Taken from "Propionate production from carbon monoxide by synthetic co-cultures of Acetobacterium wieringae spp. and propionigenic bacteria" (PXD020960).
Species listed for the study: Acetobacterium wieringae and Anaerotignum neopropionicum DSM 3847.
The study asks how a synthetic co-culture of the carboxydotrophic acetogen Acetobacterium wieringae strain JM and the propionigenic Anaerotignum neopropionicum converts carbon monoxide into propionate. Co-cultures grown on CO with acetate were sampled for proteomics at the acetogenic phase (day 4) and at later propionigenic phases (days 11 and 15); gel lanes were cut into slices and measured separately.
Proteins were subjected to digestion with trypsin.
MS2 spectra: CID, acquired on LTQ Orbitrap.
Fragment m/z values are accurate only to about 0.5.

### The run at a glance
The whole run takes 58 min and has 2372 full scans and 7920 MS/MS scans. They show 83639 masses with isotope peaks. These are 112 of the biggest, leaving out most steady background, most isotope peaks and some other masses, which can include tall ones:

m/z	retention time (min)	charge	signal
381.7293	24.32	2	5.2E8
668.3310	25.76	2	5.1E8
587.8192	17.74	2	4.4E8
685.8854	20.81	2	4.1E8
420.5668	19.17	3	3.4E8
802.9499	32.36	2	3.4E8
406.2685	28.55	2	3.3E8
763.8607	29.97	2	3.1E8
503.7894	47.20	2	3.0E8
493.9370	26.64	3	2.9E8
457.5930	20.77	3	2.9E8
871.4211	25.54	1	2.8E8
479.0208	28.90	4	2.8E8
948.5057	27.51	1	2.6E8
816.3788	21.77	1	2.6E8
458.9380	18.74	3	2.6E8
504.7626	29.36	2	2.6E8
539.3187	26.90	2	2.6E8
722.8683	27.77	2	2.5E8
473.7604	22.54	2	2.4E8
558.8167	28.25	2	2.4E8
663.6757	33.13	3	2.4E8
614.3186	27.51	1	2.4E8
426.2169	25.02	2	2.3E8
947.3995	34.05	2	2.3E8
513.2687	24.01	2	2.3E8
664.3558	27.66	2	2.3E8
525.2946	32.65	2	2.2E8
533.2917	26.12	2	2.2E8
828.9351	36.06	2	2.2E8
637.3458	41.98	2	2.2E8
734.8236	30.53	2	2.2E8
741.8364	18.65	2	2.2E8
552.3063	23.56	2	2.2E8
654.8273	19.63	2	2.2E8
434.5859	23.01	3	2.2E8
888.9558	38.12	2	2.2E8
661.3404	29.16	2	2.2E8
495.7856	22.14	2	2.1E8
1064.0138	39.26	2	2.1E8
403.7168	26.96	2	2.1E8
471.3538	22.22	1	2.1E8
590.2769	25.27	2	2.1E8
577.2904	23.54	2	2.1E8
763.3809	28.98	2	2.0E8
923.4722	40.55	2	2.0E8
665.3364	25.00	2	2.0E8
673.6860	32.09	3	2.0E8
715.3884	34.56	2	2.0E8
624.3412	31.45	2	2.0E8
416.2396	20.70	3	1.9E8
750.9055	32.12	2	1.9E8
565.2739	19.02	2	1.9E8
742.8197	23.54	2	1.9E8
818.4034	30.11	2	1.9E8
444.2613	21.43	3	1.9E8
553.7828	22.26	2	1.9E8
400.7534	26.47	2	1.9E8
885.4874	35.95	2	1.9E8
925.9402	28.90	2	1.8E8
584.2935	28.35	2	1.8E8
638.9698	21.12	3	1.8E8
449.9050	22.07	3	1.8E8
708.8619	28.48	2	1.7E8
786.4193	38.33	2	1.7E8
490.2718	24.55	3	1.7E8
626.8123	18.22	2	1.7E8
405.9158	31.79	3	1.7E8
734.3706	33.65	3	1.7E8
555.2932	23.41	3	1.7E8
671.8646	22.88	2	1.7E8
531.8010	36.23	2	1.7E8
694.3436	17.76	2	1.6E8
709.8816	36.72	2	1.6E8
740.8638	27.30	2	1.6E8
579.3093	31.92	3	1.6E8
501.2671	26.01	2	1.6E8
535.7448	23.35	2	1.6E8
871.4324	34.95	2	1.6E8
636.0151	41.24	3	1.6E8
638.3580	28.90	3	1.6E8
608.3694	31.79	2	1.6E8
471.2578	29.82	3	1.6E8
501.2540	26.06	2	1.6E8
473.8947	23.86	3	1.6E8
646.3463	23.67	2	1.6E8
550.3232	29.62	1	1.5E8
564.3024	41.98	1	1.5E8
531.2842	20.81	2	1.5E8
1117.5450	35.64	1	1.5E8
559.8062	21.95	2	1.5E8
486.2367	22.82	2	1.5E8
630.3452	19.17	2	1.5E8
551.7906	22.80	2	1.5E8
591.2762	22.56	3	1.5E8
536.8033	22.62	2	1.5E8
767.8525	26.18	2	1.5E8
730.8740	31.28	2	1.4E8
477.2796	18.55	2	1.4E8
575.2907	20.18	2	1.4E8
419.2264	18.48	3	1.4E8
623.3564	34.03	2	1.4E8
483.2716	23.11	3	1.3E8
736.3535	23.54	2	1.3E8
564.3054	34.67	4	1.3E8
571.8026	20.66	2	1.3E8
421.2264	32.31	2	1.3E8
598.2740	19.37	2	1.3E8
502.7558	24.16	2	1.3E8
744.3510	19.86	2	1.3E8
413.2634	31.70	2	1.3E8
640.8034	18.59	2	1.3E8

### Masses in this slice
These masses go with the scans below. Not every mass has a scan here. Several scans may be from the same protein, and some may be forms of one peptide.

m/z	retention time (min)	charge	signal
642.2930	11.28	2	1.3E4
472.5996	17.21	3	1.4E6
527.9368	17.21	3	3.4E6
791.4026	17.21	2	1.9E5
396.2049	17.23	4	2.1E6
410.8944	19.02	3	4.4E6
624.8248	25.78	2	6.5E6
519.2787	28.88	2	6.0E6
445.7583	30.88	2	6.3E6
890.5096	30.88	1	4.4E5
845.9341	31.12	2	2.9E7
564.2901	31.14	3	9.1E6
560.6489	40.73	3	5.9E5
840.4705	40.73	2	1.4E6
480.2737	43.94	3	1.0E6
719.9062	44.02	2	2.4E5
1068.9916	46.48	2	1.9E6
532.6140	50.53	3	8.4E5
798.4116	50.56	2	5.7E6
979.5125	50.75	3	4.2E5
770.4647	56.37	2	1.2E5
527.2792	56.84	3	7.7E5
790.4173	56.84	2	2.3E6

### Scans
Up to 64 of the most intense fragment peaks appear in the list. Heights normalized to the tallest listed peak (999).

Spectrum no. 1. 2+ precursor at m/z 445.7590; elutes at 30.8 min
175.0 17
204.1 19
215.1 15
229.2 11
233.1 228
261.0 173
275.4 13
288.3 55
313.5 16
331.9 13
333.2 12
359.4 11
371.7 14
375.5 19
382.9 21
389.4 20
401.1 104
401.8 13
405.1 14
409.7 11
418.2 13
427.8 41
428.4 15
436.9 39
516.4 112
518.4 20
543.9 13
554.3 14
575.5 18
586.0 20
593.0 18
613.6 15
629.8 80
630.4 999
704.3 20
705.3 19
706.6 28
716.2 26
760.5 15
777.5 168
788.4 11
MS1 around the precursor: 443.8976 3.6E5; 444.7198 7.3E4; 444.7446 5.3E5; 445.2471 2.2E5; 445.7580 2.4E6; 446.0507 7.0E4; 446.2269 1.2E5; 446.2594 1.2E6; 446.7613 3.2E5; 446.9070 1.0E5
Interpretation: IFNDIIR (99%)
Labelled peaks: 630.4 y5, 233.1 a2, 261.0 b2, 777.5 y6, 516.4 y4, 401.1 y3, 288.3 y2, 436.9 prec-H2O(2+), 716.2 b6

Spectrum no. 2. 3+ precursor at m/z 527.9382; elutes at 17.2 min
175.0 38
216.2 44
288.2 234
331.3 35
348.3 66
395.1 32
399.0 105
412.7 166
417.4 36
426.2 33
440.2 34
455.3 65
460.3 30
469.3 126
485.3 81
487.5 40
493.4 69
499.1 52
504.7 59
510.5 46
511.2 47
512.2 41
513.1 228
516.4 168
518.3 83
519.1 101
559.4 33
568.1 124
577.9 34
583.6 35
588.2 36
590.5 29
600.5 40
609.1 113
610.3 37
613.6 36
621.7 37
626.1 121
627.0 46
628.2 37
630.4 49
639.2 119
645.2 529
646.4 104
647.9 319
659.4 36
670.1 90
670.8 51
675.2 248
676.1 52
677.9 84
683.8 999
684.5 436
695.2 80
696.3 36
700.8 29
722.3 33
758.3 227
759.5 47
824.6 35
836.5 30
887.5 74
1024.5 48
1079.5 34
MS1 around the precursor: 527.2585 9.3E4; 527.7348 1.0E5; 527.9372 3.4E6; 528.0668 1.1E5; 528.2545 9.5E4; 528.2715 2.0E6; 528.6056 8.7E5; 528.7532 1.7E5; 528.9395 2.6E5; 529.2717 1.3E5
Interpretation: SKDVQHEINNEIR (99%)
Labelled peaks: 683.8 y11(2+), 645.2 y5, 647.9 b11(2+), 288.2 y2, 513.1 y8(2+) or y4-H2O, 758.3 y6, 412.7 b7(2+), 469.3 b8(2+), 626.1 y10(2+), 639.2 b11-NH3(2+) or b11-H2O(2+), 399.0 y3-H2O, 646.4 y5 13C, 695.2 b6, 887.5 y7, 348.3 b6(2+), 1024.5 y8, 216.2 b2, 175.0 y1, 628.2 y5-NH3, 696.3 b6 13C, 331.3 b3

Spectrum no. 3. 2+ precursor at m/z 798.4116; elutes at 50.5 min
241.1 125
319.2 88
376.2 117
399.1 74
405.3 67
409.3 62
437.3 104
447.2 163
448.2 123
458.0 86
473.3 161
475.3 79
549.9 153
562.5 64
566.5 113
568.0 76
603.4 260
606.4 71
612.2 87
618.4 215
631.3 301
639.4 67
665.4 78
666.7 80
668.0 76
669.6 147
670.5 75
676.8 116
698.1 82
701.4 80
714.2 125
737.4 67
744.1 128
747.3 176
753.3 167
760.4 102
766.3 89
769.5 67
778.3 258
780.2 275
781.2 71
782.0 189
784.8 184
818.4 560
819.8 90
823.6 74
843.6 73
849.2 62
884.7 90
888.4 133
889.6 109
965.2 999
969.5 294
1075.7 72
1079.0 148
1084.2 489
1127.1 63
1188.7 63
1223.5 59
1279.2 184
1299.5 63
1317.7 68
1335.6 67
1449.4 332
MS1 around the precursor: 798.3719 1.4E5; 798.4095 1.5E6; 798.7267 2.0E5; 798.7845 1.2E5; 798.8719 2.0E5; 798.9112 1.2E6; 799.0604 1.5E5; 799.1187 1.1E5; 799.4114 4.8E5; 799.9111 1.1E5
Interpretation: LM(ox)DAALFAEGLMGLK (99%)
Labelled peaks: 965.2 y9, 818.4 y8, 1449.4 b14, 631.3 b6, 603.4 a6, 778.3 b7, 618.4 y6, 747.3 y7, 447.2 b4, 376.2 b3, 760.4 b7-H2O, 1317.7 y13-H2O, 1335.6 y13, 849.2 b8

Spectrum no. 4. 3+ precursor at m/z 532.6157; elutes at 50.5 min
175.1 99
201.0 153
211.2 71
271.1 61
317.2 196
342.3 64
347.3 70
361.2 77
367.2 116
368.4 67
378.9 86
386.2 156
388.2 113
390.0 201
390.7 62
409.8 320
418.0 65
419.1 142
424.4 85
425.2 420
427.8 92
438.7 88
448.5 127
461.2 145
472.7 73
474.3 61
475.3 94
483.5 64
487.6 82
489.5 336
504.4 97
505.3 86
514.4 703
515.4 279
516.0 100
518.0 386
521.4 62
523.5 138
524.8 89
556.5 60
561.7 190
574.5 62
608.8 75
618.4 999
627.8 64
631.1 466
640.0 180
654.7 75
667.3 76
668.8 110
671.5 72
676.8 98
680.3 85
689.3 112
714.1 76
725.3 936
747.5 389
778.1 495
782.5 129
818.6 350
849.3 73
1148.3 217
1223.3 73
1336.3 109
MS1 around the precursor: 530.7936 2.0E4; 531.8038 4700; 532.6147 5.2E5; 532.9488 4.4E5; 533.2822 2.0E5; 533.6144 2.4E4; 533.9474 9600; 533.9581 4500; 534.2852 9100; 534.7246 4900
The same neutral mass as scan 3, in a different charge state and at about the same time. Shared peaks include that scan's b8, y6, y7 and y8.
Interpretation: LM(ox)DAALFAEGLMGLK (90%)
Labelled peaks: 618.4 y6, 725.3 b14(2+), 631.1 b6 or b12-H2O(2+), 425.2 b8(2+), 747.5 y7, 518.0 b10(2+) or b5, 818.6 y8, 489.5 b9(2+), 409.8 y8(2+), 390.0 b7(2+), 317.2 y3, 419.1 a4, 448.5 y4, 668.8 b13(2+) or y13(2+), 849.3 b8, 483.5 y9(2+), 474.3 y9-H2O(2+)

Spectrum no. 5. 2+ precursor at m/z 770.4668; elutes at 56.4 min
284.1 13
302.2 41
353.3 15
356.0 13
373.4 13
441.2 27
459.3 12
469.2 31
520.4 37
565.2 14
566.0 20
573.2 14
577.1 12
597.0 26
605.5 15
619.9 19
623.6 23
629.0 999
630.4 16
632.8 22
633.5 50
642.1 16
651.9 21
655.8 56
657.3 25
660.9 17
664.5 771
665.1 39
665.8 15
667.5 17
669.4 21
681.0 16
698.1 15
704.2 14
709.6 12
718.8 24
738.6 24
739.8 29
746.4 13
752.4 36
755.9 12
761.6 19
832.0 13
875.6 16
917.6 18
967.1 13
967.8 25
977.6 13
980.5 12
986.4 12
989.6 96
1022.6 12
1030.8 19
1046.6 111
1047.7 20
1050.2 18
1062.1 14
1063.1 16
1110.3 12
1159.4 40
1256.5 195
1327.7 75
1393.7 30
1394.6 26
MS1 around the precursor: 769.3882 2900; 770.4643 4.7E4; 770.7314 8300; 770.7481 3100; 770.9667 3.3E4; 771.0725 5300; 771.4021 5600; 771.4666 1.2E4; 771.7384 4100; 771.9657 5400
Interpretation: LVAPLGNELIM(ox)LLK (99%)
Labelled peaks: 629.0 y11(2+), 664.5 y12(2+), 1256.5 y11, 1046.6 y9, 989.6 y8, 1327.7 y12, 633.5 y5, 665.1 b7, 520.4 y4, 1393.7 b13, 1394.6 b13 13C, 1047.7 y9 13C

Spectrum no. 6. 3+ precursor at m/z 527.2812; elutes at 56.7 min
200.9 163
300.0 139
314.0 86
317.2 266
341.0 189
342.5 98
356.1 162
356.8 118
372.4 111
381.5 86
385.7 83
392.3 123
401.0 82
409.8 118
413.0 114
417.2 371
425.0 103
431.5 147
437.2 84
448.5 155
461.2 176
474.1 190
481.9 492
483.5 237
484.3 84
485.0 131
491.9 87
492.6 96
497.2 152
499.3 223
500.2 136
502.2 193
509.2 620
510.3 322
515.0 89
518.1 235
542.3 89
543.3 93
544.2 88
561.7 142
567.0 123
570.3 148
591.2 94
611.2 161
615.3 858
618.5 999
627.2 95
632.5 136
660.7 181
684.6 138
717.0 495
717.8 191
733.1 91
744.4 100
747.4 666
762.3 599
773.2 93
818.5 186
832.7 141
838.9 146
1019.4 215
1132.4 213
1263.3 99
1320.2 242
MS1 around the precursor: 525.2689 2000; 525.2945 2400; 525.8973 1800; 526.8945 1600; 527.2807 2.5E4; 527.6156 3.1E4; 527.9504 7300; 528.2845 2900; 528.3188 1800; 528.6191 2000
Against scan 3, this peptide measures about 15.99 Da lighter. Shared peaks include that scan's y6, y7 and y8. Shifted by that mass: that scan's b6 to 615.3, b7 to 762.3.
Interpretation: LMDAALFAEGLMGLK (99%)
Labelled peaks: 618.5 y6, 615.3 b6, 747.4 y7, 762.3 b7, 717.0 b14(2+), 481.9 b9(2+), 417.2 b8(2+), 317.2 y3, 483.5 y9(2+), 1019.4 b10, 502.2 b5, 818.5 y8, 660.7 b13(2+), 632.5 b12(2+), 567.0 b11(2+), 409.8 y8(2+), 543.3 y5-H2O

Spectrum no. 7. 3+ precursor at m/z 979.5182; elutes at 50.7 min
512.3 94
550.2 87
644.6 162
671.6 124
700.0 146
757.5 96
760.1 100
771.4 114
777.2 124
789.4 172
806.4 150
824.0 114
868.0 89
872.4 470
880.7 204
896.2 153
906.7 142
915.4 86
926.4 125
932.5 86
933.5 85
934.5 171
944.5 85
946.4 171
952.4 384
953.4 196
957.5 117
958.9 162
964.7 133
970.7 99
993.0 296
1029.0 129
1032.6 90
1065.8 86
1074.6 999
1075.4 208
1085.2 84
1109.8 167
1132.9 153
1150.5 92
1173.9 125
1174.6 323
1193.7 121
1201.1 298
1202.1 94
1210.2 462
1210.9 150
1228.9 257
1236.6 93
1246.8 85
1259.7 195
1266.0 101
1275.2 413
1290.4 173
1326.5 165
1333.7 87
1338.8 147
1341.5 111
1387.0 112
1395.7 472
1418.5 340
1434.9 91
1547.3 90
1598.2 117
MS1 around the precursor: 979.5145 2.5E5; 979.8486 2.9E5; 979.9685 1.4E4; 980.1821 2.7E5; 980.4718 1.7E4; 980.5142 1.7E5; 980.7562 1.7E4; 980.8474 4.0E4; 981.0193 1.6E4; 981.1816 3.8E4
Interpretation: SLFAVAEAYPQLQANSNFLDLQQQLK (90%)
Labelled peaks: 1074.6 y18(2+), 1395.7 b25(2+), 872.4 y7, 1210.2 y21(2+), 1275.2 b23(2+), 952.4 b9, 1418.5 b13, 1174.6 y20(2+), 993.0 y17(2+), 880.7 y15(2+), 953.4 b9 13C, 1259.7 y22(2+), 1290.4 b12, 789.4 b8, 1210.9 b22(2+), 824.0 y14(2+), 771.4 b8-H2O, 760.1 y13(2+), 757.5 y6, 1333.7 y11, 944.5 y16(2+)

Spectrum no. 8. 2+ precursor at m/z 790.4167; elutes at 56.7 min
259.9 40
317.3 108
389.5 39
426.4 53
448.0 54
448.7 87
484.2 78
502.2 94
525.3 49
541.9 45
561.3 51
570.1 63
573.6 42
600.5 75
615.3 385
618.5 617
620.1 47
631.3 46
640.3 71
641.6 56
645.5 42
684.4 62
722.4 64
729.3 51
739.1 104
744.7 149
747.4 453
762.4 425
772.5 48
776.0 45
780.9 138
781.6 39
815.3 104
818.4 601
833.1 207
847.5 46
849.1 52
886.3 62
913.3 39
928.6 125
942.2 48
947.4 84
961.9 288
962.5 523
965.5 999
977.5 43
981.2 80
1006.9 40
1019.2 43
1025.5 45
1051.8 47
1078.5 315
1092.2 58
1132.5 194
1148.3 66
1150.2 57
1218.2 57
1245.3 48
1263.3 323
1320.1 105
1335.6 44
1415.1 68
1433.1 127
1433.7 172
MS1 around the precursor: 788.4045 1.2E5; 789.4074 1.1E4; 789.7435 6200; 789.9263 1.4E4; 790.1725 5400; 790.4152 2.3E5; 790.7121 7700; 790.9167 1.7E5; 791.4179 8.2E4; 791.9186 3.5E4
The same neutral mass as scan 6, at another charge and at about the same time. Shared peaks include that scan's b5, b6, b7, y3, y6, y7 and y8.
Interpretation: LMDAALFAEGLMGLK (99%)
Labelled peaks: 965.5 y9, 618.5 y6, 818.4 y8, 962.5 b9, 747.4 y7, 762.4 b7, 615.3 b6, 1078.5 y10, 833.1 b8, 1132.5 b11, 1433.7 b14, 317.3 y3, 815.3 b8-H2O, 502.2 b5, 947.4 y9-H2O, 484.2 b5-H2O, 600.5 y6-H2O, 729.3 y7-H2O, 561.3 y5, 1335.6 y13, 781.6 prec-H2O(2+)

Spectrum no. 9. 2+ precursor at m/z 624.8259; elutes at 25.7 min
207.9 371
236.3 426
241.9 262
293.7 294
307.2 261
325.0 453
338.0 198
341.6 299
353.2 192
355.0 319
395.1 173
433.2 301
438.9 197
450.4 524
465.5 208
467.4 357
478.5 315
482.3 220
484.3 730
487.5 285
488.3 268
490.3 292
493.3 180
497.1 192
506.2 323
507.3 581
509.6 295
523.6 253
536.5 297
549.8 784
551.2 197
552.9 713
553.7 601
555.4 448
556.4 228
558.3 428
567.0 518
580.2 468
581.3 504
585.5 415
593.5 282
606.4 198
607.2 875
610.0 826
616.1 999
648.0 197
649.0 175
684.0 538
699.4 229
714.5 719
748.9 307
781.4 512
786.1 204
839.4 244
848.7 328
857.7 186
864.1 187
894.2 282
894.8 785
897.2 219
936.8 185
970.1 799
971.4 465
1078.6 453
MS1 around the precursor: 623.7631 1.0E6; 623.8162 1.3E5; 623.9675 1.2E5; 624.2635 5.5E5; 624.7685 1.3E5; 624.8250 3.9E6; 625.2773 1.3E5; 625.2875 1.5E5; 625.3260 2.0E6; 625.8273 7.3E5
Interpretation: no peptide assigned

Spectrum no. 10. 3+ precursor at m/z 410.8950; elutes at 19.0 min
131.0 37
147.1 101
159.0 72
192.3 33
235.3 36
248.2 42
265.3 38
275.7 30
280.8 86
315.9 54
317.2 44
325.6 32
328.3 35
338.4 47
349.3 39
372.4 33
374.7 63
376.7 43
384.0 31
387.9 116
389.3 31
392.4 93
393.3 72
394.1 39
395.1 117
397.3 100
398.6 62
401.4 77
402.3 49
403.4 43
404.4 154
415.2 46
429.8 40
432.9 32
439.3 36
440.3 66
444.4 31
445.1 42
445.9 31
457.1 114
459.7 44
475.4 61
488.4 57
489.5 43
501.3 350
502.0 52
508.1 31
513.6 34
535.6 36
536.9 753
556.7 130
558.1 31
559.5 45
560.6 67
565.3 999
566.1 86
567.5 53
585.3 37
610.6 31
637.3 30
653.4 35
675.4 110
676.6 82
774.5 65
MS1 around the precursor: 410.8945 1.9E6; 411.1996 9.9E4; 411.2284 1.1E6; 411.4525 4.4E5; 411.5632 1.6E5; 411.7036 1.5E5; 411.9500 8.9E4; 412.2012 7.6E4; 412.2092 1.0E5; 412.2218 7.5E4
Interpretation: LDAVGNTTAAIGK (65%) or other (35%)
Labelled peaks: 501.3 y11(2+), 387.9 y8(2+) or y4, 147.1 y1, 280.8 y6(2+), 317.2 y3

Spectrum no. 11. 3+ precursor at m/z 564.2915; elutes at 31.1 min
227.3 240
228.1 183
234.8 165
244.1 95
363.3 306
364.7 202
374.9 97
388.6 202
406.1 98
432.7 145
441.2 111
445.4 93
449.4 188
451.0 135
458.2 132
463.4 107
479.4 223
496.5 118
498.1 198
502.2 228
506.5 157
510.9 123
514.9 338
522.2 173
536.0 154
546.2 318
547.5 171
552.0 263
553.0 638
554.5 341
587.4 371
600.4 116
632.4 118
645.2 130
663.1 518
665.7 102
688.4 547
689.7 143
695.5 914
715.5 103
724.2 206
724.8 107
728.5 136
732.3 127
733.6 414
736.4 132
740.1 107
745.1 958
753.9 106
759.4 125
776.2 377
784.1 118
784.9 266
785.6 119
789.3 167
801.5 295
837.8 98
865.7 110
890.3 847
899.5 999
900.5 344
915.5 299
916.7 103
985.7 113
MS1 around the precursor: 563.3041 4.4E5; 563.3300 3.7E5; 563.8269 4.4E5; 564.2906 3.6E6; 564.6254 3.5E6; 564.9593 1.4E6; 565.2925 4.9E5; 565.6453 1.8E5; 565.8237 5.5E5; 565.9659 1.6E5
Interpretation: IAGC(cam)GGFINITQNTPK (99%)
Labelled peaks: 890.3 b9, 553.0 b11(2+), 688.4 y6, 663.1 b7, 587.4 y5, 514.9 y9(2+), 915.5 y8, 801.5 y7, 502.2 b10(2+), 789.3 y15(2+), 458.2 y8(2+), 645.2 b7-H2O or y12(2+), 441.2 b5-H2O or y4-H2O, 753.9 y14(2+), 916.7 y8 13C, 244.1 y2

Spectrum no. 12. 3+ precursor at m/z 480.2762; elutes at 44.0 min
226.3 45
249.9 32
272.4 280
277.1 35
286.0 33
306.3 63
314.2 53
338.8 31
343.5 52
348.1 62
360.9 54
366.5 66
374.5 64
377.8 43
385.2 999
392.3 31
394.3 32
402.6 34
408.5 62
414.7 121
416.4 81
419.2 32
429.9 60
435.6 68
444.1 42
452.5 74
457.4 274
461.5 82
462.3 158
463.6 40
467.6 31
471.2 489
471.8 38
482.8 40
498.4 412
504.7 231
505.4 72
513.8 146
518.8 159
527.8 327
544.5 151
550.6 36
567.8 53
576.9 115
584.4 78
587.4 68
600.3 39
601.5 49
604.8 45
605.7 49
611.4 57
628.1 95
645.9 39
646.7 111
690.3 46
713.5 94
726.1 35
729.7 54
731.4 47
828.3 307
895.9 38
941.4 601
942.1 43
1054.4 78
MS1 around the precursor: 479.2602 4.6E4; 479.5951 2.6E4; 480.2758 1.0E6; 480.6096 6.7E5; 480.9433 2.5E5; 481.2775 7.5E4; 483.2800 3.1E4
Interpretation: ALDHYIDLIIPR (99%)
Labelled peaks: 385.2 y3, 941.4 b8, 471.2 b8(2+), 498.4 y4, 527.8 b9(2+), 828.3 b7, 272.4 y2 or a3, 518.8 b9-H2O(2+), 462.3 b8-H2O(2+), 414.7 b7(2+), 628.1 y10(2+), 713.5 b6, 1054.4 b9, 584.4 b10(2+), 611.4 y5, 600.3 b5

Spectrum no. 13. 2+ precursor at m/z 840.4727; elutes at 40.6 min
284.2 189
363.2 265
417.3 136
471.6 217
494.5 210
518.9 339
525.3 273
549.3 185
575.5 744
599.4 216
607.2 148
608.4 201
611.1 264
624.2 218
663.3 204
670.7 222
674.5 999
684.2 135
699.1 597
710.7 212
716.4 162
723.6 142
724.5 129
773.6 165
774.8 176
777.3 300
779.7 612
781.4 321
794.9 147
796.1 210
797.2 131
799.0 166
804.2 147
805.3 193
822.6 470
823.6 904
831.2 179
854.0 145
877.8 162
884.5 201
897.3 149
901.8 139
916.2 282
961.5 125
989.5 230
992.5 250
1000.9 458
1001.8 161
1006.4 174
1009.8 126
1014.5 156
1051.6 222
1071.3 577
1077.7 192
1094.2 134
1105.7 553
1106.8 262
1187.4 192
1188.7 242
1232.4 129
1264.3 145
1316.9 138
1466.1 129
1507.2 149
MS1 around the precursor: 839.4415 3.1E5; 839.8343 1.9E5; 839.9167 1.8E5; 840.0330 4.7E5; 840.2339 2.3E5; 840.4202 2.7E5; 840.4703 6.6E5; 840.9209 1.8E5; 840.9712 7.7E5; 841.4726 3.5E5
Interpretation: LGLPADIVQVVPDTSR (90%)
Labelled peaks: 674.5 y6, 575.5 y5, 779.7 b8, 699.1 y13(2+), 1105.7 b11, 1000.9 y9, 363.2 y3, 1106.8 b11 13C, 284.2 b3, 549.3 b6-H2O, 773.6 y7, 1001.8 y9 13C, 901.8 y8

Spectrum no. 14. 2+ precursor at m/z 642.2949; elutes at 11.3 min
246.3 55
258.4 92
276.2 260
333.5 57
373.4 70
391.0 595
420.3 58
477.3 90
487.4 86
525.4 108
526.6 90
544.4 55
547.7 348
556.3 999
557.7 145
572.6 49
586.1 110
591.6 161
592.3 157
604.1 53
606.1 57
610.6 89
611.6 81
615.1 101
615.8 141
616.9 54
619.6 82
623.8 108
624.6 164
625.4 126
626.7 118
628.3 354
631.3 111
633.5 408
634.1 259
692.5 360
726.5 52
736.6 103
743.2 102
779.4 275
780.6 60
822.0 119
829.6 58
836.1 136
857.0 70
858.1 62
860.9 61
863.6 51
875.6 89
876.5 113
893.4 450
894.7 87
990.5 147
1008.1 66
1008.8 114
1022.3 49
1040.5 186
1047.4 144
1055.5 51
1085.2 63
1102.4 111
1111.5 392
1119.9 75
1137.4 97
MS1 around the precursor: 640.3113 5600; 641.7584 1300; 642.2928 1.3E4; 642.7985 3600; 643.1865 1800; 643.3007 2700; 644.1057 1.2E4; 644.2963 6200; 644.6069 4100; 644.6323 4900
Interpretation: TAAM(ox)NSTSIDEK (99%)
Labelled peaks: 556.3 y10(2+), 391.0 y3 or b4, 893.4 y8, 633.5 prec-H2O(2+), 1111.5 y10, 692.5 y6, 779.4 y7, 276.2 y2, 634.1 prec-NH3(2+), 1040.5 y9, 592.3 b6, 990.5 b10-H2O, 876.5 b9-NH3 or y8-NH3, 1137.4 b11, 477.3 a5, 875.6 b9-H2O or y8-H2O, 487.4 b5-H2O or y4-NH3, 780.6 y7 13C

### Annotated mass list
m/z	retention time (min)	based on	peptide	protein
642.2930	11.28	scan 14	TAAM(ox)NSTSIDEK	LemA family protein (A0A1F2PG20)
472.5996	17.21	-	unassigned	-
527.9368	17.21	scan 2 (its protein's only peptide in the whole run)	SKDVQHEINNEIR	infC (rests on one peptide)
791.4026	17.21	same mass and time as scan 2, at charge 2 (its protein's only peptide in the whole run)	SKDVQHEINNEIR	infC (rests on one peptide)
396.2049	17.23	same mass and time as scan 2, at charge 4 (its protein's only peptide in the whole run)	SKDVQHEINNEIR	infC (rests on one peptide)
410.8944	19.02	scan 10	LDAVGNTTAAIGK (uncertain)	hppA1, if the peptide is right
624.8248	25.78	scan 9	unassigned	-
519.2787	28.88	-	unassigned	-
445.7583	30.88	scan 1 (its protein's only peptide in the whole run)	IFNDIIR	dnaN (rests on one peptide)
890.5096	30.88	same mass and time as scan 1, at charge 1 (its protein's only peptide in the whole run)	IFNDIIR	dnaN (rests on one peptide)
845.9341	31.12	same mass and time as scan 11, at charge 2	IAGC(cam)GGFINITQNTPK	ydiF
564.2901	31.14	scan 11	IAGC(cam)GGFINITQNTPK	ydiF
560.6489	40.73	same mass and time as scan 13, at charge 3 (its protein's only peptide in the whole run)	LGLPADIVQVVPDTSR	proA (rests on one peptide)
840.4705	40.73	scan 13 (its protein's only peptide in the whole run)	LGLPADIVQVVPDTSR	proA (rests on one peptide)
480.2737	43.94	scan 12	ALDHYIDLIIPR	proA
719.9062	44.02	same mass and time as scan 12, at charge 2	ALDHYIDLIIPR	proA
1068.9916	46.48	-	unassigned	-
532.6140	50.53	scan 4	LM(ox)DAALFAEGLMGLK	ydiF
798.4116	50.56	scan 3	LM(ox)DAALFAEGLMGLK	ydiF
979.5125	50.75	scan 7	SLFAVAEAYPQLQANSNFLDLQQQLK	LemA family protein (A0A1F2PG20)
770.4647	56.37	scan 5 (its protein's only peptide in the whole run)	LVAPLGNELIM(ox)LLK	Amino acid ABC transporter permease (A0A1F2PK86) (rests on one peptide)
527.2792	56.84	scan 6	LMDAALFAEGLMGLK	ydiF
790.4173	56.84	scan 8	LMDAALFAEGLMGLK	ydiF

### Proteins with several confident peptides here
- Scans 3, 4, 6, 8 and 11: 2 peptides of Acetate CoA-transferase YdiF (ydiF, A0A136WE04, Anaerotignum neopropionicum). These scans cover residues 387-402 and 506-520 of its 524 residues.
- Scans 7 and 14: 2 peptides of LemA family protein (ACWI_27790, A0A1F2PG20, Acetobacterium wieringae). These scans cover residues 76-87 and 100-125 of its 185 residues.